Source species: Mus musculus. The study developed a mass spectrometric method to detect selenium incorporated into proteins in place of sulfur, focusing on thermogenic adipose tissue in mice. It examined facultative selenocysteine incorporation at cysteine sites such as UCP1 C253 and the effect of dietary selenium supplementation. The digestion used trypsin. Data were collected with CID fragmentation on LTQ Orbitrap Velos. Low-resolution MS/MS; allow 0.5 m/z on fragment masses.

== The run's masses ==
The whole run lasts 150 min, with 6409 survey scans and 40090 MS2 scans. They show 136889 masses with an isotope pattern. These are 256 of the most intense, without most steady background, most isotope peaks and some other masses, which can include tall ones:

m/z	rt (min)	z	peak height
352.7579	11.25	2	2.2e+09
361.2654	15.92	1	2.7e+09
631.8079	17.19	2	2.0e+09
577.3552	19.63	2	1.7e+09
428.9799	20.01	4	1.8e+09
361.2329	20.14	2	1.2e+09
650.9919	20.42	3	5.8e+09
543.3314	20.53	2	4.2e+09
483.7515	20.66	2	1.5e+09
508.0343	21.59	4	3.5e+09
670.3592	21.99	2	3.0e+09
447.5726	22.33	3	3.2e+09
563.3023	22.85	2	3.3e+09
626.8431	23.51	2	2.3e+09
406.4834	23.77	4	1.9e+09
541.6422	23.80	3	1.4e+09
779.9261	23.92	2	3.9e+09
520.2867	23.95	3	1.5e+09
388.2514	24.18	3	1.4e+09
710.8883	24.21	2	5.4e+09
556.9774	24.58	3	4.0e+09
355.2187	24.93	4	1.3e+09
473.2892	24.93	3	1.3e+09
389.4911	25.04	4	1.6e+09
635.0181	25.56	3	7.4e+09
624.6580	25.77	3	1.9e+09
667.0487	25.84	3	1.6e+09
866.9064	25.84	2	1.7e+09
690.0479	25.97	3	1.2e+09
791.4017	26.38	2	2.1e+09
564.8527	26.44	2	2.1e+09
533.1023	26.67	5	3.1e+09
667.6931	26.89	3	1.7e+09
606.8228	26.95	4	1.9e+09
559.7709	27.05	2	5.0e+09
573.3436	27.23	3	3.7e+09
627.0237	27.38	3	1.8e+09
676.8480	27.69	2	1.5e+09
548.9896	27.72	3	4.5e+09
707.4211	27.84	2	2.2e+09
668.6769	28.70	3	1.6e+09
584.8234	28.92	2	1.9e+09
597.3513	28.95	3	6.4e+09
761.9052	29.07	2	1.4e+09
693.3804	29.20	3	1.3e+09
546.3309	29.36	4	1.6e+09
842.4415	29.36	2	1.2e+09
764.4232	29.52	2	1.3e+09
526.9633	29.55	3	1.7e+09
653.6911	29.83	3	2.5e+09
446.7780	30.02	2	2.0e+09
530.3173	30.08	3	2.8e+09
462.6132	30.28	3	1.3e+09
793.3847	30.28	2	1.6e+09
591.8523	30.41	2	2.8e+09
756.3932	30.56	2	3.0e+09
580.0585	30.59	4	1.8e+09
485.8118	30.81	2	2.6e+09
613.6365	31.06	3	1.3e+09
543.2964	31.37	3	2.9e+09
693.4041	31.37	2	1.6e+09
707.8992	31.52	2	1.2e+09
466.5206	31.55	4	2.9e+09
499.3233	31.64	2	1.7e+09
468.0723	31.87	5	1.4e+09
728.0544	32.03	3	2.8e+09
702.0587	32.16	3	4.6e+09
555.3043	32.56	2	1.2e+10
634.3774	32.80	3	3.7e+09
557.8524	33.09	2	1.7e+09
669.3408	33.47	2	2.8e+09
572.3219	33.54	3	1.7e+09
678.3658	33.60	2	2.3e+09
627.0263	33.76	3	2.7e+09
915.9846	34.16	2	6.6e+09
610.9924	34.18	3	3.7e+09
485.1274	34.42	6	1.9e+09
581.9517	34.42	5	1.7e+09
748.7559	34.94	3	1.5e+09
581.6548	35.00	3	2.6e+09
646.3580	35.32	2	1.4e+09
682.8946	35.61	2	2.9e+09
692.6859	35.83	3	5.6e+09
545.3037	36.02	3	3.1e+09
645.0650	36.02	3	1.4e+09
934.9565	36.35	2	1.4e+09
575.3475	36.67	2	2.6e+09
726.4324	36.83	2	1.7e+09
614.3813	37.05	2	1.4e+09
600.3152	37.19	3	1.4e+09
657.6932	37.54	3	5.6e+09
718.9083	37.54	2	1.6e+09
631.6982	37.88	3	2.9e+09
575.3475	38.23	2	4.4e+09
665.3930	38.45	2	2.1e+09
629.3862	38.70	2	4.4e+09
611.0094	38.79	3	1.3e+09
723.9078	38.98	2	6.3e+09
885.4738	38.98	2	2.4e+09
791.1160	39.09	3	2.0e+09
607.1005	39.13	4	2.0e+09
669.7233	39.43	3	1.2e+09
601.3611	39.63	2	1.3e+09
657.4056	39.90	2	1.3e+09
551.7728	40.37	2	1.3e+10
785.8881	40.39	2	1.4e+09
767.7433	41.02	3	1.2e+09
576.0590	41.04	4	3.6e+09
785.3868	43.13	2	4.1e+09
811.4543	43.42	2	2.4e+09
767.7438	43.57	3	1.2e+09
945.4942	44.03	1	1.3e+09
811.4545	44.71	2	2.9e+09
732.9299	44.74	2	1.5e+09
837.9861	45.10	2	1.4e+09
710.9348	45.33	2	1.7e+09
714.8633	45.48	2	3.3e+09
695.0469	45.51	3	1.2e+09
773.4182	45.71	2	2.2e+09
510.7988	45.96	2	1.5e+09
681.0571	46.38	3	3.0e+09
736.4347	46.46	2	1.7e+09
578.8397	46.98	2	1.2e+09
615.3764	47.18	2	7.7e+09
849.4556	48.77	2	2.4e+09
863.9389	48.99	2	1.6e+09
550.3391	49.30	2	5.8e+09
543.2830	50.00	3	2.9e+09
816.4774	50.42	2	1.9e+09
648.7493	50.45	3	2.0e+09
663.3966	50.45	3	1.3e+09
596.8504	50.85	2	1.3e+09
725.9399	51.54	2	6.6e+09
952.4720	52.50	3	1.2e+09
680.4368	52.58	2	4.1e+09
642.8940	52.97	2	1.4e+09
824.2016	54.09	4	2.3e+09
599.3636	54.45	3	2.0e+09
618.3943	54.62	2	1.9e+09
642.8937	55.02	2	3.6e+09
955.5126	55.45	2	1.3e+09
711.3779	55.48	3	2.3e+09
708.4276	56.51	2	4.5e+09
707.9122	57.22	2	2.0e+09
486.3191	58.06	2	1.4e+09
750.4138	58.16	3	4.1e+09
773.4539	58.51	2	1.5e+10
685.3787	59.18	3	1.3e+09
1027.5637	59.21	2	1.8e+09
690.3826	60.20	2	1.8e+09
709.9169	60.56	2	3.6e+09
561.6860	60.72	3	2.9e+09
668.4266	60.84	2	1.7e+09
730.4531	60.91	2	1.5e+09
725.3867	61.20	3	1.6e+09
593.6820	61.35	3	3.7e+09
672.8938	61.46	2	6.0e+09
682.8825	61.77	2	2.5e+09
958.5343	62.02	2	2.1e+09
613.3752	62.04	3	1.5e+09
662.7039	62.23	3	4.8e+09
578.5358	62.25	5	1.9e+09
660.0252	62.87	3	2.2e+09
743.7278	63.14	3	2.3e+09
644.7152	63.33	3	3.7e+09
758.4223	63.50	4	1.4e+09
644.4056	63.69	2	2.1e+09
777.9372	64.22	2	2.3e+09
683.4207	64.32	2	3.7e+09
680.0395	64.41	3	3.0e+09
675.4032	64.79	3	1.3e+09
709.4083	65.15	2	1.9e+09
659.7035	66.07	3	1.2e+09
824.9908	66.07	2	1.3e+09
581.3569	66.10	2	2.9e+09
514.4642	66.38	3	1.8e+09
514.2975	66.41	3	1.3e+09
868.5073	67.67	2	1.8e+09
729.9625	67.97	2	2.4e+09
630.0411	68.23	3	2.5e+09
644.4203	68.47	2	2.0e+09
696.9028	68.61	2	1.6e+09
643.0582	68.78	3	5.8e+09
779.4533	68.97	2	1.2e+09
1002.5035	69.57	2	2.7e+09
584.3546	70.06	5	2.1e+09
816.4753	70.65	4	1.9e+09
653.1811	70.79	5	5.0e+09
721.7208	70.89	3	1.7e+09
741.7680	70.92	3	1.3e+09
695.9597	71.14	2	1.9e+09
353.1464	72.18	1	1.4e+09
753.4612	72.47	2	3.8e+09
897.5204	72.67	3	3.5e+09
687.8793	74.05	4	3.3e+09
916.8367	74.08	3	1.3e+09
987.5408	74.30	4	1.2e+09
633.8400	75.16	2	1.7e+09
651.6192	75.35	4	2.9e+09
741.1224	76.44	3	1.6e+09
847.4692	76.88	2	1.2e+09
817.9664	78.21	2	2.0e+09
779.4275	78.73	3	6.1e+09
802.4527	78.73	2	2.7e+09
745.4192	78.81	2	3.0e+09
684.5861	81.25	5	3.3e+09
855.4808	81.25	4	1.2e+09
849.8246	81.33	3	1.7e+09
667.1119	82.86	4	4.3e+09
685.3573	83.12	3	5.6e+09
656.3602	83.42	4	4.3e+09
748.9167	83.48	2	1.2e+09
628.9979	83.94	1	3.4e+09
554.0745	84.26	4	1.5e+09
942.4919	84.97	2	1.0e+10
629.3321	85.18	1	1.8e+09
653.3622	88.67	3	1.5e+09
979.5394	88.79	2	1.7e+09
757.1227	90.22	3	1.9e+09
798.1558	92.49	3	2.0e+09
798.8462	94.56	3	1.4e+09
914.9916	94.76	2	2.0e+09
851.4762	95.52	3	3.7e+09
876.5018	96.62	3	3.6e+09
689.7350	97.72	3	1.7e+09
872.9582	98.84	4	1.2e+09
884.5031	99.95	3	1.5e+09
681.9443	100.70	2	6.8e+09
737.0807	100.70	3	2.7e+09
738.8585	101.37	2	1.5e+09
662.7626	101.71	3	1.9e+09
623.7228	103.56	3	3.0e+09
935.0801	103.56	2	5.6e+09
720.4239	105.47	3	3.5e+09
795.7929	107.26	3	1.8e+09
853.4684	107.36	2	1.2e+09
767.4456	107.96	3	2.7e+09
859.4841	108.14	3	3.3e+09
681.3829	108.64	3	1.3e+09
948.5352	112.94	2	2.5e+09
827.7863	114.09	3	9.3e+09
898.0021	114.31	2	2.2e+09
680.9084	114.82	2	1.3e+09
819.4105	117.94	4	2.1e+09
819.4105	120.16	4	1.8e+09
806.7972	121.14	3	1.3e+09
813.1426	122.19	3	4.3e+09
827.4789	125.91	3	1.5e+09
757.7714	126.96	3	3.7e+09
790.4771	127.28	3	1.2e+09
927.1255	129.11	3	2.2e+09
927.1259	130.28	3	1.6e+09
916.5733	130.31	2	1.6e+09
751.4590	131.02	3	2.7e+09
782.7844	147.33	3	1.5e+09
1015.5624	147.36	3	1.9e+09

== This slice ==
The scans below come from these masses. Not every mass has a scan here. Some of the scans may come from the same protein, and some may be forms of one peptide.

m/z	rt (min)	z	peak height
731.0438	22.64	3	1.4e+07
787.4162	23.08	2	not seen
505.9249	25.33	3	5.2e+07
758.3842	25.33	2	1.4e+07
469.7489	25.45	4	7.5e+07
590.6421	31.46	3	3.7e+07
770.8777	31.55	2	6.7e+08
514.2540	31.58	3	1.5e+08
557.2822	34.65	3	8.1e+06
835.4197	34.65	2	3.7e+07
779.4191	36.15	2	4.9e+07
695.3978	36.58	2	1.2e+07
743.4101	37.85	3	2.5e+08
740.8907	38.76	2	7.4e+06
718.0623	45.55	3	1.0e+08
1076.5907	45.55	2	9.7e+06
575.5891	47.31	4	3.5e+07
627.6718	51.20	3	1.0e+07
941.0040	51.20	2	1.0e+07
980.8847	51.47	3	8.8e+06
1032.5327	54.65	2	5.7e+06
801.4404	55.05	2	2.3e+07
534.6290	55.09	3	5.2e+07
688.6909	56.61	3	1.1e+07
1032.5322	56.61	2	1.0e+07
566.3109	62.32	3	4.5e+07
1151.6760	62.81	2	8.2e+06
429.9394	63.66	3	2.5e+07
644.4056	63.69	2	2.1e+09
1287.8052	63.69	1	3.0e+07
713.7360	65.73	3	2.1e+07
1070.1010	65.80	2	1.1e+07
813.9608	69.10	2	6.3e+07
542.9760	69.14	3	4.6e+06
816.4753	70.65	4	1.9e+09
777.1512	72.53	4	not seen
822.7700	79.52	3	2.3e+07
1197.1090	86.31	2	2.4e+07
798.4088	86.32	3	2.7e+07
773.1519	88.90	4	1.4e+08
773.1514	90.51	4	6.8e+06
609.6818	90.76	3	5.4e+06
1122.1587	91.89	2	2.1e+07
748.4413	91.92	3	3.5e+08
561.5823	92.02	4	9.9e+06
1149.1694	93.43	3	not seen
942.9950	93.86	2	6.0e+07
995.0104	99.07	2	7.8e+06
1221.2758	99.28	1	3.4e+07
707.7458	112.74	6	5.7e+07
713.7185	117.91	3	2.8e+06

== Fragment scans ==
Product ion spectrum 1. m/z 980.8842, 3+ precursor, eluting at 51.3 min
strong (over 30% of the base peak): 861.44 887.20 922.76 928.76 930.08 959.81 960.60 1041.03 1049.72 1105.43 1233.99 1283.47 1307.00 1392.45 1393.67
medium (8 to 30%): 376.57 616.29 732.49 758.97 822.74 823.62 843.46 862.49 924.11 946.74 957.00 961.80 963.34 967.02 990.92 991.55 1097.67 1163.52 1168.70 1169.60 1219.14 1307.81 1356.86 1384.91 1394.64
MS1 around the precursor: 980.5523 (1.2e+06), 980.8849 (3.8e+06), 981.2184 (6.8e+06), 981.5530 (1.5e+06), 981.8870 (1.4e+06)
Interpretation: [TMT6plex]-VSAEVQSVK[TMT6plex]EEQAHVEQEVK[TMT6plex] [high, 99%]
Assignments: b16^2 at 1105.43 | y14^2 at 1049.72 | b13^2 at 922.76 | b18^2 at 1233.99 | b19^2 at 1283.47 | b12^2 at 887.20 | b15^2 at 1041.03 | y5 at 861.44 | y19^2 at 1307.00 | b17^2 at 1169.60 | y7 at 1097.67 | b11^2 or b18^3 at 822.74 | y5 iso1 at 862.49 | b4 at 616.29 | y12^2 at 957.00 | b14^2 at 990.92 | y16^2 at 1163.52 | y8 at 1168.70 | y17-NH3^2 or y17-H2O^2 at 1219.14 | y4 at 732.49 | b6 at 843.46

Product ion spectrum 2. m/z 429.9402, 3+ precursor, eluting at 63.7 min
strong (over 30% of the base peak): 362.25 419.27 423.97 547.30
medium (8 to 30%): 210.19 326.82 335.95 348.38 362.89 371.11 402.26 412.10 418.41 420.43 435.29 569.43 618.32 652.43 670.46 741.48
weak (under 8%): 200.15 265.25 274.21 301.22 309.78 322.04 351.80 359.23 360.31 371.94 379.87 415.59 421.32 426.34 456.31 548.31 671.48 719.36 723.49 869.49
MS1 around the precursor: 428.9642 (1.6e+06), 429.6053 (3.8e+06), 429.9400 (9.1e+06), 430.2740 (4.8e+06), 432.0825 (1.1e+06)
Interpretation: [TMT6plex]-IILTAQPFR [high, 99%]
Assignments: y3 at 419.27 | b5-H2O^2 at 362.25 | parent-H2O^3 at 423.97 | y4 at 547.30 | b4 at 670.46 | b6^2 at 435.29 | b3 at 569.43 | y3 iso1 at 420.43 | b5^2 at 371.11 | b4-H2O at 652.43 | y3-NH3 at 402.26 | b4-H2O^2 at 326.82 | y3^2 at 210.19 | b4^2 at 335.95 | y5 at 618.32 | b5 at 741.48 | y5^2 at 309.78 | y6^2 at 360.31 | b2 at 456.31 | b6-H2O^2 at 426.34 | b6 at 869.49 | b5-H2O at 723.49 | y4^2 at 274.21 | b4 iso1 at 671.48 | y6 at 719.36 | y2 at 322.04

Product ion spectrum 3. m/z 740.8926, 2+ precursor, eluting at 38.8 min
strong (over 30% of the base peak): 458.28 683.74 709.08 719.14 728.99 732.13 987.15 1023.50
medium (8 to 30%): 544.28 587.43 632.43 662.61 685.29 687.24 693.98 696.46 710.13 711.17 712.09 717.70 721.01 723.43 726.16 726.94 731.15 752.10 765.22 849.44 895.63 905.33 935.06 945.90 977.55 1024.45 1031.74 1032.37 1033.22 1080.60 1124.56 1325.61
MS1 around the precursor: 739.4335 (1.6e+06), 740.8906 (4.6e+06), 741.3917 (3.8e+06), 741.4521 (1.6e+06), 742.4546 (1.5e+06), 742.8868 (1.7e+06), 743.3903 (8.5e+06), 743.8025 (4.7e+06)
Interpretation: [TMT6plex]-LDEM[Oxidation]DQQK[TMT6plex] [fairly high, 90%]
Assignments: y6 at 1023.50 | parent-H2O^2 at 732.13 | b2 at 458.28 | y3 at 632.43 | b5 at 849.44 | y6 iso1 at 1024.45 | b6 at 977.55 | b3 at 587.43

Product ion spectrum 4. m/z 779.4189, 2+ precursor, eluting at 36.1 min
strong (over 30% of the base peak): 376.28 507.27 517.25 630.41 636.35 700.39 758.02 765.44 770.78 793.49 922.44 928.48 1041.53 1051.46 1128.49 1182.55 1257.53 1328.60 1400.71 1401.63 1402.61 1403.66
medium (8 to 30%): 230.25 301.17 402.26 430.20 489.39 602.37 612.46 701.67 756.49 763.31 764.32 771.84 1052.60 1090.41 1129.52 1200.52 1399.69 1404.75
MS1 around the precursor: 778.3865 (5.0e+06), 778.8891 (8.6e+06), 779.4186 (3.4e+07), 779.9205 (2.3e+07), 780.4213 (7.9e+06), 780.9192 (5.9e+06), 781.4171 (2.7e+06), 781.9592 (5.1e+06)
Interpretation: [TMT6plex]-AESIYEEMK[TMT6plex] [high, 99%]
Assignments: y5 at 928.48 | y7 at 1128.49 | b4 at 630.41 | y3 at 636.35 | b7 at 1051.46 | parent-H2O^2 at 770.78 | b6 at 922.44 | b3 at 517.25 | y2 at 507.27 | y4 at 765.44 | b5 at 793.49 | y6 at 1041.53 | y8 at 1257.53 | b8 at 1182.55 | y1 at 376.28 | b2 at 430.20 | b4-H2O at 612.46 | a4 at 602.37 | b7 iso1 at 1052.60 | a2 at 402.26 | a3 or y2-H2O at 489.39 | b1 at 301.17 | y7 iso1 at 1129.52

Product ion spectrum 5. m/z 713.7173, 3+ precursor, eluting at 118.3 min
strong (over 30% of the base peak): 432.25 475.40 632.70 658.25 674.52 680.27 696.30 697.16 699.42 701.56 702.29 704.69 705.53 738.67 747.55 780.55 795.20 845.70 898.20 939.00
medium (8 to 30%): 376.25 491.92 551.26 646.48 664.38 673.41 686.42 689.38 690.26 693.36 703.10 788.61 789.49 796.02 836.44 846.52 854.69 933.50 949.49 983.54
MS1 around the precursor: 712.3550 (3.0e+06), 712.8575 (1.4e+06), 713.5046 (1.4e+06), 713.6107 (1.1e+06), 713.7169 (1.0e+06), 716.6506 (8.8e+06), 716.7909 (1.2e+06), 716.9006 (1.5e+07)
Interpretation: [TMT6plex]-TMVQFLEQGETTLSVAR [fairly high, 90%]
Assignments: y4 at 432.25 | b9^2 at 632.70 | y7 or b11^2 at 747.55 | b14^2 at 898.20 | b6 at 949.49 | y9 at 933.50 | b5 at 836.44 | b4 at 689.38 | b13^2 at 854.69 | y6 at 646.48

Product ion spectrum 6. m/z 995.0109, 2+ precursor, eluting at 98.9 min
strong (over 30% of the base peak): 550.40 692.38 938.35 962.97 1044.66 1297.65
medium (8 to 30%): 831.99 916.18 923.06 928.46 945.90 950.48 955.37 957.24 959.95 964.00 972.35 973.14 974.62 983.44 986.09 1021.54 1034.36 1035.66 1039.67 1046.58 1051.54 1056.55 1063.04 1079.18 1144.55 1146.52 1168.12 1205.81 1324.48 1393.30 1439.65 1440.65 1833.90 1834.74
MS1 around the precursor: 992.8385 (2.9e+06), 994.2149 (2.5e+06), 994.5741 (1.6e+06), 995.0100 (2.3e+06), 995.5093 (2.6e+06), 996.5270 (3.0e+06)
Interpretation: [TMT6plex]-SMEDFVTWVDSSK[TMT6plex] [fairly high, 90%]
Assignments: y3 at 550.40 | b6 at 938.35 | b4 at 692.38 | y9 at 1297.65 | b10 at 1439.65 | y7 at 1051.54 | parent-H2O^2 at 986.09 | y6 at 950.48 | b10 iso1 at 1440.65 | b7 at 1039.67 | b9 at 1324.48 | b7-H2O at 1021.54

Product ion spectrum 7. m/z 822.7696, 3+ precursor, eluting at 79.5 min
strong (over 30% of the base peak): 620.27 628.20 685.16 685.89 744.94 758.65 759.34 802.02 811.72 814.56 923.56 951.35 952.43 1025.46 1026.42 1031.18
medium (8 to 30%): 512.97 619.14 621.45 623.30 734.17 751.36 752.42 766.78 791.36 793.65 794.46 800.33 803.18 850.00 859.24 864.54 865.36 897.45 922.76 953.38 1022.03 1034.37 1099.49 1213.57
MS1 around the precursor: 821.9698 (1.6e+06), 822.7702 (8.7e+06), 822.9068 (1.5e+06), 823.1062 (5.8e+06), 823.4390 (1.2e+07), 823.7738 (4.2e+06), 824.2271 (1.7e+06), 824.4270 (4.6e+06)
Interpretation: [TMT6plex]-RIDSLPLTENFSLQTDMTR [fairly high, 90%]
Assignments: b12^2 at 802.02 | b10^2 at 685.16 | b11^2 at 758.65 | y8 at 951.35 | b5 at 814.56 | b9^2 at 628.20 | y8 iso1 at 952.43 | b14^2 at 922.76 | y7 at 864.54 | y5 at 623.30 | y6 at 751.36 | b7^2 at 512.97 | b16-NH3^2 or b16-H2O^2 at 1022.03

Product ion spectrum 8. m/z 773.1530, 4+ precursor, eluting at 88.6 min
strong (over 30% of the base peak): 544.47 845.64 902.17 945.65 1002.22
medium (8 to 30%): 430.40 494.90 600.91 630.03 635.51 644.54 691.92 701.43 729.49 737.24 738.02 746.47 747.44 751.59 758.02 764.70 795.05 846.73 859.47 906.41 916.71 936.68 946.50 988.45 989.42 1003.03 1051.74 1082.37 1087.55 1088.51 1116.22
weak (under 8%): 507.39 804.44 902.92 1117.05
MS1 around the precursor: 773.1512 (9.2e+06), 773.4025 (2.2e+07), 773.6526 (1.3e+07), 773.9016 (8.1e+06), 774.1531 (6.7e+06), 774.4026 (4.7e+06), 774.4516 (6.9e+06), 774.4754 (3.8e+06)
Interpretation: [TMT6plex]-GLTMGGLEVISITDNTPVPHN[Deamidated]GC[Nethylmaleimide]RPR [medium, 65%] / [TMT6plex]-GLTMGGLEVISITDN[Deamidated]TPVPHNGC[Nethylmaleimide]RPR [very low, 5%]
Localization is not certain.
Assignments under the best match: y16^2 at 945.65 | y17^2 at 1002.22 | y14^2 at 845.64 | y15^2 at 902.17 | b9^2 at 544.47 | y18^2 at 1051.74 | b8 at 988.45 | y13^2 at 795.05 | b6 at 746.47 | b13^2 at 751.59 | b9 at 1087.55 | b8 iso1 at 989.42 | y19^2 at 1116.22 | b6 iso1 at 747.44 | b7 at 859.47 | b16^2 at 916.71 | y10^2 at 630.03 | b9 iso1 at 1088.51

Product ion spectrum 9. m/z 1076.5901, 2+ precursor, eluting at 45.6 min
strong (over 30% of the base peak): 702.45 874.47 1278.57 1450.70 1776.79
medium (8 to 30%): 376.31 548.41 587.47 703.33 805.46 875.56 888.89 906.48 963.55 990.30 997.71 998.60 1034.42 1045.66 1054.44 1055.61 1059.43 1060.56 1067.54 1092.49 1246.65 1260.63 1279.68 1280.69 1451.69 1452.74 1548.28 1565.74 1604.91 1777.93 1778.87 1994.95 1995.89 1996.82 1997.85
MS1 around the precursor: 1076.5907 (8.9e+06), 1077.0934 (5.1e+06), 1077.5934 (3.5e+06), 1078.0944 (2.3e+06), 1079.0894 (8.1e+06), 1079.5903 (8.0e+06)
Interpretation: [TMT6plex]-K[TMT6plex]DGDWWTGTVGDK[TMT6plex] [high, 99%]
Assignments: b4 at 874.47 | y9 at 1278.57 | b12 at 1776.79 | b2 at 702.45 | y11 at 1450.70 | y1 at 376.31 | y9 iso1 at 1279.68 | b4 iso1 at 875.56 | b5 at 1060.56 | b6 at 1246.65 | b1 at 587.47 | parent-H2O^2 at 1067.54 | b12^2 at 888.89 | y3 at 548.41 | y7 at 906.48 | y8 at 1092.49 | b12 iso1 at 1777.93 | b10 at 1604.91 | y6 at 805.46 | y9-H2O at 1260.63 | y11 iso1 at 1451.69 | y12 at 1565.74 | b2 iso1 at 703.33

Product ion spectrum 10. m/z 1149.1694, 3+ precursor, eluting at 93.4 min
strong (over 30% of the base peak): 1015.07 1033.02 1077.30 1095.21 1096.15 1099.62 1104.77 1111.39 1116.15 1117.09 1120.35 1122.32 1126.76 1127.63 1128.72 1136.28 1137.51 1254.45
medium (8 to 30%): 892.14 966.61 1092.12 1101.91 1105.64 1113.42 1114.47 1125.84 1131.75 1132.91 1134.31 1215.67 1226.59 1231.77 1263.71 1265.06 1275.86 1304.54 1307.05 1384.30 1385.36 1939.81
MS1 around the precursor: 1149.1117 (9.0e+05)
Interpretation: unknown

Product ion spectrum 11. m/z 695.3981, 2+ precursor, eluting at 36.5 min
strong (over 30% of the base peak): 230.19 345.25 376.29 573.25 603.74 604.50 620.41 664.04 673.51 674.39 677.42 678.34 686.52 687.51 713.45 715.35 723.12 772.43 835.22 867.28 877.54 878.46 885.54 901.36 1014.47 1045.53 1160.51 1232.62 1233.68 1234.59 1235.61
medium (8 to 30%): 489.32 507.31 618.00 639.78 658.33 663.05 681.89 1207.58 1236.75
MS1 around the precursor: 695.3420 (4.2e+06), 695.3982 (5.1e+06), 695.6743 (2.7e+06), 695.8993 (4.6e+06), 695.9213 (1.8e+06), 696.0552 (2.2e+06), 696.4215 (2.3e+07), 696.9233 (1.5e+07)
Interpretation: [TMT6plex]-DC[Nethylmaleimide]INTIK[TMT6plex] [fairly high, 95%]
Assignments: parent-H2O^2 at 686.52 | y1 at 376.29 | b5 at 901.36 | y6 at 1045.53 | b6 at 1014.47 | b2 at 573.25 | b1 at 345.25 | y2 at 489.32 | a3 at 658.33

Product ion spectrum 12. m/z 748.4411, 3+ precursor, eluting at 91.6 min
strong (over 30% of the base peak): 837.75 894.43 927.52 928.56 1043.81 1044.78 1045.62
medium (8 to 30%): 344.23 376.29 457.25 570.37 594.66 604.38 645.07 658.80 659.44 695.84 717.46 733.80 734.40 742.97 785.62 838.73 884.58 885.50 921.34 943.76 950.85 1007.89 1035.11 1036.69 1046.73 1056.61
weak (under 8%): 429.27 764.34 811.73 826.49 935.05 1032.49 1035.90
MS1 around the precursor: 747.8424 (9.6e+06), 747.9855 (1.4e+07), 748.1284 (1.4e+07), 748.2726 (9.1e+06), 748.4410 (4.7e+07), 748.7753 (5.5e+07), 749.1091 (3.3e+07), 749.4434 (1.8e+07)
Interpretation: [TMT6plex]-NILGGTVFREPIIC[Nethylmaleimide]K[TMT6plex] [high, 99%]
Assignments: y13^2 at 894.43 | y12^2 at 837.75 | y5 at 927.52 | b9^2 at 594.66 | y14^2 at 950.85 | b10^2 at 658.80 | b2 at 457.25 | y2 at 604.38 | y3 at 717.46 | b3 at 570.37 | b7 at 884.58 | b1 at 344.23 | b6 at 785.62 | y1 at 376.29 | y6 at 1056.61 | b13-H2O^2 at 811.73 | a2 at 429.27 | b12^2 at 764.34

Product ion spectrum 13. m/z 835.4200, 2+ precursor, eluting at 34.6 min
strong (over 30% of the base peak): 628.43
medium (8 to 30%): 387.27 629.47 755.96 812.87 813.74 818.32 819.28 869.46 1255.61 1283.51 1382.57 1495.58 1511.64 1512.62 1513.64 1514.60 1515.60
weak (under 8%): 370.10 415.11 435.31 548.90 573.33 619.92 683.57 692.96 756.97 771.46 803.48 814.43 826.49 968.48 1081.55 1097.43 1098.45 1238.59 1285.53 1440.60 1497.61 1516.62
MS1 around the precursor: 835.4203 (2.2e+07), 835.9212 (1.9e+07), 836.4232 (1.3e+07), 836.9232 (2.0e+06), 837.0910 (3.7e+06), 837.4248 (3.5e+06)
Interpretation: C[Nethylmaleimide]GEPC[Nethylmaleimide]K[TMT6plex]GEVLR [high, 99%]
Assignments: y8^2 at 628.43 | b8 at 1283.51 | b10 at 1495.58 | b9 at 1382.57 | y3 at 387.27 | y8 at 1255.61 | b6 at 1097.43 | y8-NH3 at 1238.59 | parent-H2O^2 at 826.49 | y5 at 573.33 | y3-NH3 at 370.10 | b3 at 415.11 | b6 iso1 at 1098.45 | y9^2 at 692.96

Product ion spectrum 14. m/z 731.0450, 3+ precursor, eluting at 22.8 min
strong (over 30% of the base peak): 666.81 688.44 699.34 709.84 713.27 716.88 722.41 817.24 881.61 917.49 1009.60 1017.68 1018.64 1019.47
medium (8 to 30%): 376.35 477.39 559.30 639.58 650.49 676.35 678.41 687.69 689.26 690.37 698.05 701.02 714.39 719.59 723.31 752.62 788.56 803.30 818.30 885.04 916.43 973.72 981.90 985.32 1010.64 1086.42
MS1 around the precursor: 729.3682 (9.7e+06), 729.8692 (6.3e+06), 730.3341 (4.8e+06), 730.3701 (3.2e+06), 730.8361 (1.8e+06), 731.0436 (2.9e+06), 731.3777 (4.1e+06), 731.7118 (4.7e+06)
Interpretation: [TMT6plex]-QC[Nethylmaleimide]QTSK[TMT6plex]DEEEALAR [high, 99%]
Assignments: y6 at 688.44 | b9^2 or y7 at 817.24 | b10^2 at 881.61 | b7^2 at 687.69 | b12^2 at 973.72 | y12^2 at 803.30 | y6 iso1 at 689.26 | b8^2 at 752.62 | y5 at 559.30

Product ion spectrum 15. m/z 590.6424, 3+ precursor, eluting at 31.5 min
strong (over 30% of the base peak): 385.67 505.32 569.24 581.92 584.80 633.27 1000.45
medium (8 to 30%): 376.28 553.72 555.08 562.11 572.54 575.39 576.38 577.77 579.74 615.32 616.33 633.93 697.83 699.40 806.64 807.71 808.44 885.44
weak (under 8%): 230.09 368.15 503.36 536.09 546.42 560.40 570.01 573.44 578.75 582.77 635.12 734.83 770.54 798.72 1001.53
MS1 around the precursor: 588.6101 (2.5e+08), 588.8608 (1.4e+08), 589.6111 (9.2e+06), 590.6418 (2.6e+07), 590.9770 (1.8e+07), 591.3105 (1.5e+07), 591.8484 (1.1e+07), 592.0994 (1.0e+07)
Interpretation: [TMT6plex]-C[Nethylmaleimide]ALGWDHQEK[TMT6plex] [high, 99%]
Assignments: parent-H2O^3 at 584.80 | b8^2 or y3 at 633.27 | b6 at 1000.45 | y2 at 505.32 | b7^2 at 569.24 | y4^2 at 385.67 | y1 at 376.28 | b9^2 at 697.83 | b4 at 699.40 | y5 or b5 at 885.44 | y3-NH3 at 616.33 | y3-H2O at 615.32 | y4 at 770.54 | b6 iso1 at 1001.53 | b7-H2O^2 at 560.40

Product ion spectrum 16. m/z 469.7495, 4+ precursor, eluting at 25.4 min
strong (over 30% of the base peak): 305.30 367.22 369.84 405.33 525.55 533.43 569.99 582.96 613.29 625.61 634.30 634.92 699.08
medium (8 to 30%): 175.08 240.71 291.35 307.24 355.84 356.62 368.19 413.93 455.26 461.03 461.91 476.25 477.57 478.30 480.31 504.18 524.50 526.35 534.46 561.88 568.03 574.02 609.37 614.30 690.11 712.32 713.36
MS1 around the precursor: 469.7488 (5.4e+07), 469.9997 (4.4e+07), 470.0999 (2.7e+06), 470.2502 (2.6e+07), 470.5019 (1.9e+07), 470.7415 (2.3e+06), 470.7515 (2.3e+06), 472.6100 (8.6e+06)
Interpretation: [TMT6plex]-HLEEAQQVVHWDR [high, 99%]
Assignments: b7^2 at 533.43 | b1 at 367.22 | b3^2 at 305.30 | y9^2 at 569.99 | y10^2 at 634.30 | y4 at 613.29 | b4^2 at 369.84 | b5^2 at 405.33 | b8^2 at 582.96 | y11^2 at 699.08 | y4^2 at 307.24 | y5 at 712.32 | y4 iso1 at 614.30 | b2 at 480.31 | y3 at 476.25 | y12^3 at 504.18 | y8^3 or y5^2 at 356.62 | b1 iso1 at 368.19 | b2^2 at 240.71 | y5 iso1 at 713.36 | b3 at 609.37 | y1 at 175.08 | b8-H2O^2 at 574.02

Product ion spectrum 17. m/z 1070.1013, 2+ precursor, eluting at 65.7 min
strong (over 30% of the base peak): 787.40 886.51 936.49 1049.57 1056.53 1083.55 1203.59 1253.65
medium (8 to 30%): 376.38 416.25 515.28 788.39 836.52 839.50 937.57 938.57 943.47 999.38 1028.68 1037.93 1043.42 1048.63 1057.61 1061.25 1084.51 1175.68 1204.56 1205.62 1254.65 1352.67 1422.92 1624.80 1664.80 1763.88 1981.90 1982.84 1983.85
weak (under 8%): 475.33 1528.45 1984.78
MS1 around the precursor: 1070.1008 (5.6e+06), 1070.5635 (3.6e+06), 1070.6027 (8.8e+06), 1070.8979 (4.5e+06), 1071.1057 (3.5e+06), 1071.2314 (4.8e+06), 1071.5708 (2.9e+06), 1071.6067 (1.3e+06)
Interpretation: [TMT6plex]-GEVSGQVGLFPSNYVK[TMT6plex] [high, 99%]
Assignments: y6 at 936.49 | b10 at 1203.59 | y9 at 1253.65 | b6 at 787.40 | b7 at 886.51 | y7 at 1083.55 | b9 at 1056.53 | b8 at 943.47 | y10 at 1352.67 | y6 iso1 at 937.57 | y13 at 1624.80 | b10 iso1 at 1204.56 | y1 at 376.38 | y9 iso1 at 1254.65 | parent-H2O^2 at 1061.25 | y5 at 839.50 | b15 at 1763.88 | a10 at 1175.68 | b2 at 416.25 | b6 iso1 at 788.39 | b14 at 1664.80 | b9 iso1 at 1057.61 | b3 at 515.28 | y7 iso1 at 1084.51 | y2 at 475.33

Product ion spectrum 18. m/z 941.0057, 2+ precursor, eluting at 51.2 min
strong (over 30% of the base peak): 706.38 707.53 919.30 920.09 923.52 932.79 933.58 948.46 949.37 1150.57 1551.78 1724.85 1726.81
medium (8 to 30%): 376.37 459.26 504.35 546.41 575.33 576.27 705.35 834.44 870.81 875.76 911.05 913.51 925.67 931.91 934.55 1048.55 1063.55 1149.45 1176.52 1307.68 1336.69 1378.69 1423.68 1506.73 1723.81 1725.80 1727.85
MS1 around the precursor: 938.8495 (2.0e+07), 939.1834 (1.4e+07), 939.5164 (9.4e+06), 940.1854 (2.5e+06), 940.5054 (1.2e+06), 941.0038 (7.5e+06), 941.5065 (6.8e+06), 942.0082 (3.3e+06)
Interpretation: [TMT6plex]-TGASWTDNIMAQK[TMT6plex] [high, 99%]
Assignments: parent-NH3^2 at 932.79 | y4 at 706.38 | y4 iso1 at 707.53 | b7 at 948.46 | y8 at 1149.45 | y3 at 575.33 | y2 at 504.35 | y1 at 376.37 | b4 at 546.41 | b3 at 459.26 | y7 at 1048.55 | parent-H2O^2 at 931.91

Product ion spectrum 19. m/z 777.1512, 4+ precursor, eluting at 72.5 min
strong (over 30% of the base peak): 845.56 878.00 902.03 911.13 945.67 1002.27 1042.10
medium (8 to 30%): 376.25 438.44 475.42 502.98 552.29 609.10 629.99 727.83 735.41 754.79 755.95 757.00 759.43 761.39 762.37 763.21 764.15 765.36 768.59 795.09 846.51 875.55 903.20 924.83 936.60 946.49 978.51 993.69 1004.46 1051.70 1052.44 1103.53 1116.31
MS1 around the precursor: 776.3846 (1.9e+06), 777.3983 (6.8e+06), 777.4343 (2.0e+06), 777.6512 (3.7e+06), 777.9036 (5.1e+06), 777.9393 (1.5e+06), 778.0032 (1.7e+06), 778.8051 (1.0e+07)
Interpretation: [TMT6plex]-GLTM[Oxidation]GGLEVISITDNTPVPHN[Deamidated]GC[Nethylmaleimide]RPR [medium, 65%] / [TMT6plex]-GLTM[Oxidation]GGLEVISITDN[Deamidated]TPVPHNGC[Nethylmaleimide]RPR [very low, 5%]
Localization is not certain.
Assignments under the best match: y17^2 at 1002.27 | y16^2 at 945.67 | y14^2 at 845.56 | y15^2 at 902.03 | b6 at 762.37 | b8 at 1004.46 | y18^2 at 1051.70 | b16^2 at 924.83 | b13^2 at 759.43 | y19^2 at 1116.31 | y13^2 at 795.09 | b6 iso1 at 763.21 | b7 at 875.55 | b9 at 1103.53 | y16-H2O^2 at 936.60 | y10^2 at 629.99

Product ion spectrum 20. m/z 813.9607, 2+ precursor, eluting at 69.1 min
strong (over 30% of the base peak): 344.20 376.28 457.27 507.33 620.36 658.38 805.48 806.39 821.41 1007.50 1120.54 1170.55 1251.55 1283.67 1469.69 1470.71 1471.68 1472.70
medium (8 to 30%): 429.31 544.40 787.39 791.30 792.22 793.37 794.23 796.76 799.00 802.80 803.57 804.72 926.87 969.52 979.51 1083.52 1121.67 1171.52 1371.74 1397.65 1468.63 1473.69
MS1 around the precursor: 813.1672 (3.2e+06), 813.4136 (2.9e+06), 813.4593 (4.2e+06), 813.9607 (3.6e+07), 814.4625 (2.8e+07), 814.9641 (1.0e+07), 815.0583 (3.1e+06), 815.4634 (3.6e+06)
Interpretation: [TMT6plex]-NLSNYWLMK[TMT6plex] [high, 99%]
Assignments: b7 at 1120.54 | y7 at 1170.55 | b6 at 1007.50 | y2 at 507.33 | y3 at 620.36 | b8 at 1251.55 | y1 at 376.28 | b4 at 658.38 | b1 at 344.20 | y8 at 1283.67 | b2 at 457.27 | b5 at 821.41 | parent-H2O^2 at 804.72 | y5 at 969.52 | a5 at 793.37 | y6 at 1083.52 | a6 at 979.51 | a2 at 429.31 | y7 iso1 at 1171.52 | b7 iso1 at 1121.67 | b3 at 544.40

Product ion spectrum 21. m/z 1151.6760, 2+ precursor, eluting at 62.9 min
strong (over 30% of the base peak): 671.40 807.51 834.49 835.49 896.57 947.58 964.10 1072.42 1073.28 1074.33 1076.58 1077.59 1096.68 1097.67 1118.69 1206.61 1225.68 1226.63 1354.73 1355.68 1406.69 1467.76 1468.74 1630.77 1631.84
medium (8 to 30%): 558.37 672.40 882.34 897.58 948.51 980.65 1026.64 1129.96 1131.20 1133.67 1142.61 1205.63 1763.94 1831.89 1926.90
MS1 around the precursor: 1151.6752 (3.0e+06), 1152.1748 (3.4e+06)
Interpretation: [TMT6plex]-LQSIYIEEAEK[TMT6plex]YK[TMT6plex] isolated at M+1 [medium, 70%] / [TMT6plex]-LQ[Deamidated]SIYIEEAEK[TMT6plex]YK[TMT6plex] [very low, 30%]
The extra dalton could be deamidation or an isotope peak.
Assignments under the best match: y7 iso1 at 1355.68 | y7 at 1354.73 | b5 at 834.49 | y3 at 896.57 | y9 at 1630.77 | y5 at 1096.68 | y6 at 1225.68 | b4 at 671.40 | y6 iso1 at 1226.63 | b6 at 947.58 | b7 at 1076.58 | y8 at 1467.76 | y3 iso1 at 897.58 | b3 at 558.37 | b8 at 1205.63

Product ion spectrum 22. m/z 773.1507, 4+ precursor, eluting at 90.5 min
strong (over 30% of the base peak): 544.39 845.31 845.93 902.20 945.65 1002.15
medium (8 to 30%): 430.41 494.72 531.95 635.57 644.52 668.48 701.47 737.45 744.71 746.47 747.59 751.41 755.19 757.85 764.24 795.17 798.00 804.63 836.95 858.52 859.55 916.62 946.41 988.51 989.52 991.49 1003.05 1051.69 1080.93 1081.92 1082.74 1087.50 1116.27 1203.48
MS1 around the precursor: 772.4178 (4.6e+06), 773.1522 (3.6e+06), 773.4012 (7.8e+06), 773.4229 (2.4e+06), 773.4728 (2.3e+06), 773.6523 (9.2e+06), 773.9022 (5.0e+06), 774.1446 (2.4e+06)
Interpretation: [TMT6plex]-GLTMGGLEVISITDNTPVPHN[Deamidated]GC[Nethylmaleimide]RPR [very low, 35%]
Assignments: y16^2 at 945.65 | y17^2 at 1002.15 | y15^2 at 902.20 | b9^2 at 544.39 | y14^2 at 845.31 | y18^2 at 1051.69 | b8 at 988.51 | b13^2 at 751.41 | y19^2 at 1116.27 | b6 at 746.47 | y12^2 at 737.45 | b16^2 at 916.62 | b9 at 1087.50 | b8 iso1 at 989.52 | b6 iso1 at 747.59 | y17^3 at 668.48 | b7 at 859.55 | y8^2 at 531.95

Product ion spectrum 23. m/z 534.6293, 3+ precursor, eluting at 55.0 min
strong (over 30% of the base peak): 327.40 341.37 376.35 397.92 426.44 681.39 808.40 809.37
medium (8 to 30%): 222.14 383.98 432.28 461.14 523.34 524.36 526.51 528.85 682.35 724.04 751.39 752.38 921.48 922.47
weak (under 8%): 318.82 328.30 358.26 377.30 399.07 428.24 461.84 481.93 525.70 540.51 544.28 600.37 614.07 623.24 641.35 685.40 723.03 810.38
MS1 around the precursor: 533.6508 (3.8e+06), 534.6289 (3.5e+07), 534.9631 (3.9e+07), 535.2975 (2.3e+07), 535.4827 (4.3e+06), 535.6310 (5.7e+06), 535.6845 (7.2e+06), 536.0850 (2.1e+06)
Interpretation: [TMT6plex]-QWHLGC[Nethylmaleimide]FK[TMT6plex] [high, 99%]
Assignments: b3^2 at 341.37 | y4 at 808.40 | y4 iso1 at 809.37 | b3 at 681.39 | b4^2 at 397.92 | b5^2 at 426.44 | y1 at 376.35 | y2 at 523.34 | b3 iso1 at 682.35 | y3 at 751.39 | y5^2 at 461.14 | y5 at 921.48 | y3 iso1 at 752.38 | parent-H2O^3 at 528.85 | y2 iso1 at 524.36 | b2 at 544.28 | b6^2 at 540.51 | y1 iso1 at 377.30

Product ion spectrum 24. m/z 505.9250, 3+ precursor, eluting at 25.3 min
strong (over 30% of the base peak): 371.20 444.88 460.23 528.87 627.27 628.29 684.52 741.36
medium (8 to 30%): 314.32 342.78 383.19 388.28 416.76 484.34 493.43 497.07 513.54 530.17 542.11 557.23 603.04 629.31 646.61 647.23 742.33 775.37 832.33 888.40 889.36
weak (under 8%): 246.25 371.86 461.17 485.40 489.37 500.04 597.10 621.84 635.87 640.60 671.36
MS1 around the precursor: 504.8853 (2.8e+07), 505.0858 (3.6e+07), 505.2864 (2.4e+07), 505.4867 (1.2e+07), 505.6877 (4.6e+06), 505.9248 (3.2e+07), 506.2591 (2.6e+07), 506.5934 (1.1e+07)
Interpretation: [TMT6plex]-DDPAFGGPFHAR [high, 99%]
Assignments: b4 at 628.29 | y10^2 at 528.87 | y8^2 at 444.88 | y7 at 741.36 | b2 at 460.23 | y6 at 684.52 | y5 at 627.27 | y7^2 at 371.20 | y5^2 at 314.32 | y6^2 at 342.78 | b6^2 at 416.76 | y8 at 888.40 | b5 at 775.37 | b3 at 557.23 | b4 iso1 at 629.31 | y4 at 530.17 | y7 iso1 at 742.33 | b5^2 at 388.28 | y3 at 383.19 | b6 at 832.33 | b10^2 at 635.87 | parent-H2O^3 at 500.04 | b11^2 at 671.36 | b2 iso1 at 461.17 | y2 at 246.25

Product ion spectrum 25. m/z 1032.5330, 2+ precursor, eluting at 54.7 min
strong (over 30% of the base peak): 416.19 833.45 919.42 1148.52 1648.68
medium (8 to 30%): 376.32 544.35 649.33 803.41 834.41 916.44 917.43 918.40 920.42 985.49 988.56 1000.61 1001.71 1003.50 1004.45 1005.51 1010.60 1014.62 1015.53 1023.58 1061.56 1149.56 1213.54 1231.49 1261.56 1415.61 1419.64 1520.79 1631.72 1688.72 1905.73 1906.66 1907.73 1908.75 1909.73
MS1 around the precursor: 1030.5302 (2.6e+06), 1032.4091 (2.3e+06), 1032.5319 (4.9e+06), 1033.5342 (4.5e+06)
Interpretation: [TMT6plex]-ADQTGTLSC[Nethylmaleimide]PSSWK[TMT6plex] [high, 99%]
Assignments: y5 at 833.45 | y12 at 1648.68 | b2 at 416.19 | y7 at 1148.52 | y6 at 1061.56 | parent-H2O^2 at 1023.58 | y10 at 1419.64 | b7 at 916.44 | b8 at 1003.50 | b9 at 1231.49 | b6 at 803.41 | y8 at 1261.56 | y12-NH3 at 1631.72 | b8 iso1 at 1004.45 | b9-H2O at 1213.54 | y1 at 376.32 | y11 at 1520.79 | y7 iso1 at 1149.56 | y3 at 649.33 | b3 or y2-H2O at 544.35 | b7 iso1 at 917.43 | b8-H2O at 985.49 | b11 at 1415.61 | b13 at 1688.72 | y5 iso1 at 834.41

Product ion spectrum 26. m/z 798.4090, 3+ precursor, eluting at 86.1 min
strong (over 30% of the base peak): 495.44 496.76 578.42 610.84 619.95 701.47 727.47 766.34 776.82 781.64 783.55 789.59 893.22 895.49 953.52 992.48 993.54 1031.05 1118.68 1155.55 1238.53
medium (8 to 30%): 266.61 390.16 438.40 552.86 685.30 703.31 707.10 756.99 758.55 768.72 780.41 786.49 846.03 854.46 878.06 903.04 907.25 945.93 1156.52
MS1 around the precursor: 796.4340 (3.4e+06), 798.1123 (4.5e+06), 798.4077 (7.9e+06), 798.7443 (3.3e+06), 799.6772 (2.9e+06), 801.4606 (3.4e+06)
Interpretation: [TMT6plex]-DGGGLTYVYPGMSYVTLGGTR [fairly high, 90%]
Assignments: b17-H2O^2 at 993.54 | b9 at 1155.55 | b8 at 992.48 | y12 at 1238.53 | y12^2 at 619.95 | b18^2 at 1031.05 | y13^2 at 701.47 | y9 at 953.52 | b15^2 at 895.49 | b16^2 at 945.93 | y7-H2O at 685.30 | b9 iso1 at 1156.52 | y4 at 390.16 | b14^2 at 846.03 | y7 at 703.31

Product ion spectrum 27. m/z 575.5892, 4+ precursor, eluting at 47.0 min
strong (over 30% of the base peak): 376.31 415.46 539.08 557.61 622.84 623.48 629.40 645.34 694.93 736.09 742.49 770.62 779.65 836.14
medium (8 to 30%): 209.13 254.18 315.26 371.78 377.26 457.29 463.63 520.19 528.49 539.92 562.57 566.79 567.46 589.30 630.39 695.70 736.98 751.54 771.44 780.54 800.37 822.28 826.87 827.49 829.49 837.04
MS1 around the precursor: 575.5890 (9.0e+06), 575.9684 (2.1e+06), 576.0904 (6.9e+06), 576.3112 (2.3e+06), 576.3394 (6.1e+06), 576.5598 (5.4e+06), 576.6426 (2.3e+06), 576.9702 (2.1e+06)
Interpretation: [TMT6plex]-NC[Nethylmaleimide]GSALISSLAVSLK[TMT6plex]PR [fairly high, 85%]
Assignments: b12^2 at 736.09 | b13^2 at 779.65 | y14^2 or b14^2 at 836.14 | y3 at 629.40 | b13-H2O^2 at 770.62 | y5^2 at 415.46 | y4 at 742.49 | y3 iso1 at 630.39 | y3^2 or b3^2 at 315.26 | y2-H2O at 254.18 | y5 at 829.49 | y8^3 or y4^2 at 371.78

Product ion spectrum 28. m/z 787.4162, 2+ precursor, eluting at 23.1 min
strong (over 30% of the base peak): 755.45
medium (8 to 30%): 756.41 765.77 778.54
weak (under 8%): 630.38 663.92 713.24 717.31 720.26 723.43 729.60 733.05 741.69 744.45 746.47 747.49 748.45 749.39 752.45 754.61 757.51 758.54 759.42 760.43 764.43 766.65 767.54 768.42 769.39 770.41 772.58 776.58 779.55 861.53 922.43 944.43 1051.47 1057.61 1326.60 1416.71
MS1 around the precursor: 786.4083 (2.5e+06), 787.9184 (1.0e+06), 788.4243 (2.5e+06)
Against scan 4, the neutral mass is about 15.99 Da heavier. Recurring here: that scan's b4, b6 and b7. Shifted by that mass: that scan's y6 to 1057.61.
Interpretation: [TMT6plex]-AESIYEEM[Oxidation]K[TMT6plex] [fairly high, 90%]
Assignments: parent-H2O^2 at 778.54 | y6 at 1057.61 | b6 at 922.43 | b7 at 1051.47 | b4 at 630.38

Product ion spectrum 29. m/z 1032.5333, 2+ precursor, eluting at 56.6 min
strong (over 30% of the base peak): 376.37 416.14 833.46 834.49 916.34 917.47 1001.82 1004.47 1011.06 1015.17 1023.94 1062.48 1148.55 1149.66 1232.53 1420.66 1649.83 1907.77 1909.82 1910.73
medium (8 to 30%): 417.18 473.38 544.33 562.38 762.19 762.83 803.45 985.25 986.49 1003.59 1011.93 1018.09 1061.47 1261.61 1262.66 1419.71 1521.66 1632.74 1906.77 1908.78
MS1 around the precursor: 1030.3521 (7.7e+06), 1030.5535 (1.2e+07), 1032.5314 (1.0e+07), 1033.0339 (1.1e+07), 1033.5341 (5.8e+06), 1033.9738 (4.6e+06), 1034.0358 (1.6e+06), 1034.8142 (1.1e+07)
Same precursor as scan 25, but 2 min later. Recurring here: that scan's b7, b8, y1, y5, y6, y7, y8 and y10.
Interpretation: [TMT6plex]-ADQTGTLSC[Nethylmaleimide]PSSWK[TMT6plex] [high, 99%]
Assignments: y5 at 833.46 | parent-H2O^2 at 1023.94 | b2 at 416.14 | y5 iso1 at 834.49 | y7 at 1148.55 | b7 at 916.34 | y1 at 376.37 | b3 at 544.33 | b8 at 1003.59 | b6 at 803.45 | y6 at 1061.47 | y2 at 562.38 | y8 at 1261.61 | y10 at 1419.71

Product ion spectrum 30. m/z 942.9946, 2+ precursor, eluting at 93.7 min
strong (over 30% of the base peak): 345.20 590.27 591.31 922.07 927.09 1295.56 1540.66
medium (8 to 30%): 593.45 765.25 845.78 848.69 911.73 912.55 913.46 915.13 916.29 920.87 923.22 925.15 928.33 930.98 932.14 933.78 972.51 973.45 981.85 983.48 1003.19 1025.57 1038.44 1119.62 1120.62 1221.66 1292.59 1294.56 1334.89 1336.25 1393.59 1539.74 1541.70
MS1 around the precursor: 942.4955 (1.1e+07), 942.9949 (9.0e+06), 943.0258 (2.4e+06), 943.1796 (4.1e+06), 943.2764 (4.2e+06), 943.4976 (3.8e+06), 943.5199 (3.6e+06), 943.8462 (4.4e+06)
Interpretation: not identified

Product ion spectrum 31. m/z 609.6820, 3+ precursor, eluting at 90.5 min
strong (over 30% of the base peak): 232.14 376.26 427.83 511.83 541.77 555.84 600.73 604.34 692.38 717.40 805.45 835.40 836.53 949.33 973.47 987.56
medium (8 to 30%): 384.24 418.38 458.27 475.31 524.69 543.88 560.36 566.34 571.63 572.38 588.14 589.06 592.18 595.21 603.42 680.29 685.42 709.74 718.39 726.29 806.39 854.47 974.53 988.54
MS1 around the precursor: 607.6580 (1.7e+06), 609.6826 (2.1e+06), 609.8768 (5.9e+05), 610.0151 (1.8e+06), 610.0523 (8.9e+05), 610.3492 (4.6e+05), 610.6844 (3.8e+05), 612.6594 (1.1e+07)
Interpretation: [TMT6plex]-LDSFLPAHLC[Nethylmaleimide]K[TMT6plex] [high, 99%]
Assignments: b5 at 805.45 | y3 at 717.40 | b8^2 at 555.84 | y6^2 at 511.83 | y2 at 604.34 | b7 at 973.47 | y4^2 at 427.83 | b4 at 692.38 | y1 at 376.26 | y9^2 at 685.42 | b2 at 458.27 | y4 at 854.47 | b5 iso1 at 806.39 | y3 iso1 at 718.39 | b9-H2O^2 at 603.42 | b7 iso1 at 974.53 | b10^2 at 726.29

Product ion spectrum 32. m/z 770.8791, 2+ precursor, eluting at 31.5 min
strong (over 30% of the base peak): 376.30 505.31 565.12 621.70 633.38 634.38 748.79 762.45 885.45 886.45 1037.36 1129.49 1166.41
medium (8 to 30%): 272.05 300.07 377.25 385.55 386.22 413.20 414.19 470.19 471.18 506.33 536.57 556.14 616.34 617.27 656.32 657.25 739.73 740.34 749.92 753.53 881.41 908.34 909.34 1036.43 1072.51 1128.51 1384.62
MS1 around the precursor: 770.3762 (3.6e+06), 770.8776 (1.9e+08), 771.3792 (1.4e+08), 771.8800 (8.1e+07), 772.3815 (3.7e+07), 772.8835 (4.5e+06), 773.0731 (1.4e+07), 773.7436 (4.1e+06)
Against scan 15, the neutral mass is about 229.16 Da lighter. The peaks in common include that scan's y1 and y2. Moved by the same mass: that scan's b4 to 470.19.
Interpretation: C[Nethylmaleimide]ALGWDHQEK[TMT6plex] [high, 99%]
Assignments: y7^2 at 565.12 | y3 at 633.38 | y5 at 885.45 | y2 at 505.31 | y8^2 at 621.70 | y1 at 376.30 | b3 at 413.20 | b2 at 300.07 | y2 iso1 at 506.33 | b4 at 470.19 | y3-NH3 at 616.34 | b7 at 908.34 | y7 at 1128.51 | y6^2 at 536.57 | b8 at 1036.43 | y1 iso1 at 377.25 | a2 at 272.05 | y3-NH3 iso1 at 617.27 | b5 at 656.32 | b3 iso1 at 414.19

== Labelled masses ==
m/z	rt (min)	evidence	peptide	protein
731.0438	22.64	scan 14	[TMT6plex]-QC[Nethylmaleimide]QTSK[TMT6plex]DEEEALAR	Cwf19l1
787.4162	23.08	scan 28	[TMT6plex]-AESIYEEM[Oxidation]K[TMT6plex]	Trappc8
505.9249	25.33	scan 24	[TMT6plex]-DDPAFGGPFHAR	Slc25a46
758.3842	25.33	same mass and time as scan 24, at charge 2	[TMT6plex]-DDPAFGGPFHAR	Slc25a46
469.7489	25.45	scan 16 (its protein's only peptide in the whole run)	[TMT6plex]-HLEEAQQVVHWDR	Mxra8 (rests on one peptide)
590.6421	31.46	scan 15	[TMT6plex]-C[Nethylmaleimide]ALGWDHQEK[TMT6plex]	Cttn
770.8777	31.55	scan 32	C[Nethylmaleimide]ALGWDHQEK[TMT6plex]	Cttn
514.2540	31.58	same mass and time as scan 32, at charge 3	C[Nethylmaleimide]ALGWDHQEK[TMT6plex]	Cttn
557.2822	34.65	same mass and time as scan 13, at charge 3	C[Nethylmaleimide]GEPC[Nethylmaleimide]K[TMT6plex]GEVLR	Ablim1
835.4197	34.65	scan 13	C[Nethylmaleimide]GEPC[Nethylmaleimide]K[TMT6plex]GEVLR	Ablim1
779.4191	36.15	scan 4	[TMT6plex]-AESIYEEMK[TMT6plex]	Trappc8
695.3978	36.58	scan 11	[TMT6plex]-DC[Nethylmaleimide]INTIK[TMT6plex]	Slc25a46
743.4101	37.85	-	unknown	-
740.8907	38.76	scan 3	[TMT6plex]-LDEM[Oxidation]DQQK[TMT6plex]	Eps15l1
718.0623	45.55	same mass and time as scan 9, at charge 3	[TMT6plex]-K[TMT6plex]DGDWWTGTVGDK[TMT6plex]	Itsn1
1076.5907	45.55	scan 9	[TMT6plex]-K[TMT6plex]DGDWWTGTVGDK[TMT6plex]	Itsn1
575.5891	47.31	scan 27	[TMT6plex]-NC[Nethylmaleimide]GSALISSLAVSLK[TMT6plex]PR	Cwf19l1
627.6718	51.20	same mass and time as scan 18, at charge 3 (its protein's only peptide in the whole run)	[TMT6plex]-TGASWTDNIMAQK[TMT6plex]	Arpin (rests on one peptide)
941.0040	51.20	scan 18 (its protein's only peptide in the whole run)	[TMT6plex]-TGASWTDNIMAQK[TMT6plex]	Arpin (rests on one peptide)
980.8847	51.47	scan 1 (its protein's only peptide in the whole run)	[TMT6plex]-VSAEVQSVK[TMT6plex]EEQAHVEQEVK[TMT6plex]	Msr1 (rests on one peptide)
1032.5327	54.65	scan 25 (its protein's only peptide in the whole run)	[TMT6plex]-ADQTGTLSC[Nethylmaleimide]PSSWK[TMT6plex]	C1rl (rests on one peptide)
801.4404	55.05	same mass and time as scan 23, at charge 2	[TMT6plex]-QWHLGC[Nethylmaleimide]FK[TMT6plex]	Ablim1
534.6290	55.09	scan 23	[TMT6plex]-QWHLGC[Nethylmaleimide]FK[TMT6plex]	Ablim1
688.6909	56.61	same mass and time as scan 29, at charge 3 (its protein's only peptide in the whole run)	[TMT6plex]-ADQTGTLSC[Nethylmaleimide]PSSWK[TMT6plex]	C1rl (rests on one peptide)
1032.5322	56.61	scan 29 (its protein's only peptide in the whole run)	[TMT6plex]-ADQTGTLSC[Nethylmaleimide]PSSWK[TMT6plex]	C1rl (rests on one peptide)
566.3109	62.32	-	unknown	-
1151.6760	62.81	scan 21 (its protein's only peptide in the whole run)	[TMT6plex]-LQSIYIEEAEK[TMT6plex]YK[TMT6plex] isolated at M+1 (uncertain)	Mtus1 (rests on one peptide)
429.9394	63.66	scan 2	[TMT6plex]-IILTAQPFR	Ganab
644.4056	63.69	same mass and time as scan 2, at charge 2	[TMT6plex]-IILTAQPFR	Ganab
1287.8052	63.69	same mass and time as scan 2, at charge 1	[TMT6plex]-IILTAQPFR	Ganab
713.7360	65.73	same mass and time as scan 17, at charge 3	[TMT6plex]-GEVSGQVGLFPSNYVK[TMT6plex]	Itsn1
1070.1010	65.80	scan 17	[TMT6plex]-GEVSGQVGLFPSNYVK[TMT6plex]	Itsn1
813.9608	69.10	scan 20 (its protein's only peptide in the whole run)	[TMT6plex]-NLSNYWLMK[TMT6plex]	Thyn1 (rests on one peptide)
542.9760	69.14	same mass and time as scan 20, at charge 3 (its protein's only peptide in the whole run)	[TMT6plex]-NLSNYWLMK[TMT6plex]	Thyn1 (rests on one peptide)
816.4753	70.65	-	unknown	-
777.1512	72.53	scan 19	[TMT6plex]-GLTM[Oxidation]GGLEVISITDNTPVPHN[Deamidated]GC[Nethylmaleimide]RPR (uncertain)	Mrps11, if the peptide is right
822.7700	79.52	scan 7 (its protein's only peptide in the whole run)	[TMT6plex]-RIDSLPLTENFSLQTDMTR	Apc (rests on one peptide)
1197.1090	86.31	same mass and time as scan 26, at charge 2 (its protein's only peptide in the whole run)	[TMT6plex]-DGGGLTYVYPGMSYVTLGGTR	Ddo (rests on one peptide)
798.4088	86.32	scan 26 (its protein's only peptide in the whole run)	[TMT6plex]-DGGGLTYVYPGMSYVTLGGTR	Ddo (rests on one peptide)
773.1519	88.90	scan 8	[TMT6plex]-GLTMGGLEVISITDNTPVPHN[Deamidated]GC[Nethylmaleimide]RPR (uncertain)	Mrps11, if the peptide is right
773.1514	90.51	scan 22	[TMT6plex]-GLTMGGLEVISITDNTPVPHN[Deamidated]GC[Nethylmaleimide]RPR (only a guess)	Mrps11, if the peptide is right
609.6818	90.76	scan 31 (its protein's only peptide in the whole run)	[TMT6plex]-LDSFLPAHLC[Nethylmaleimide]K[TMT6plex]	Frmd8 (rests on one peptide)
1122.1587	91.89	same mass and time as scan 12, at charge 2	[TMT6plex]-NILGGTVFREPIIC[Nethylmaleimide]K[TMT6plex]	Idh2
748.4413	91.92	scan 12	[TMT6plex]-NILGGTVFREPIIC[Nethylmaleimide]K[TMT6plex]	Idh2
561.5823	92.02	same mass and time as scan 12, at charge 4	[TMT6plex]-NILGGTVFREPIIC[Nethylmaleimide]K[TMT6plex]	Idh2
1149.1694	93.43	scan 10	unknown	-
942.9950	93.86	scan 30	unknown	-
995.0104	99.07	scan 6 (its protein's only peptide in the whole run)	[TMT6plex]-SMEDFVTWVDSSK[TMT6plex]	Imp3 (rests on one peptide)
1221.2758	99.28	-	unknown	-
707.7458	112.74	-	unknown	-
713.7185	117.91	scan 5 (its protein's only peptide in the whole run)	[TMT6plex]-TMVQFLEQGETTLSVAR	Fahd2a (rests on one peptide)

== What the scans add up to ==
- Scans 9 and 17: 2 peptides of Intersectin-1 (Itsn1, Q9Z0R4). These scans cover residues 1027-1039 and 1188-1203 of its 1714 residues.
- Scans 11 and 24: 2 peptides of Mitochondrial outer membrane protein SLC25A46 (Slc25a46, Q9CQS4). These scans cover residues 20-31 and 371-377 of its 418 residues.
- Scans 13 and 23: 2 peptides of Actin-binding LIM protein 1 (Ablim1, Q8K4G5). These scans cover residues 102-112 and 245-252 of its 861 residues.
- Scans 14 and 27: 2 peptides of CWF19-like protein 1 (Cwf19l1, Q8CI33). These scans cover residues 175-191 and 509-522 of its 537 residues.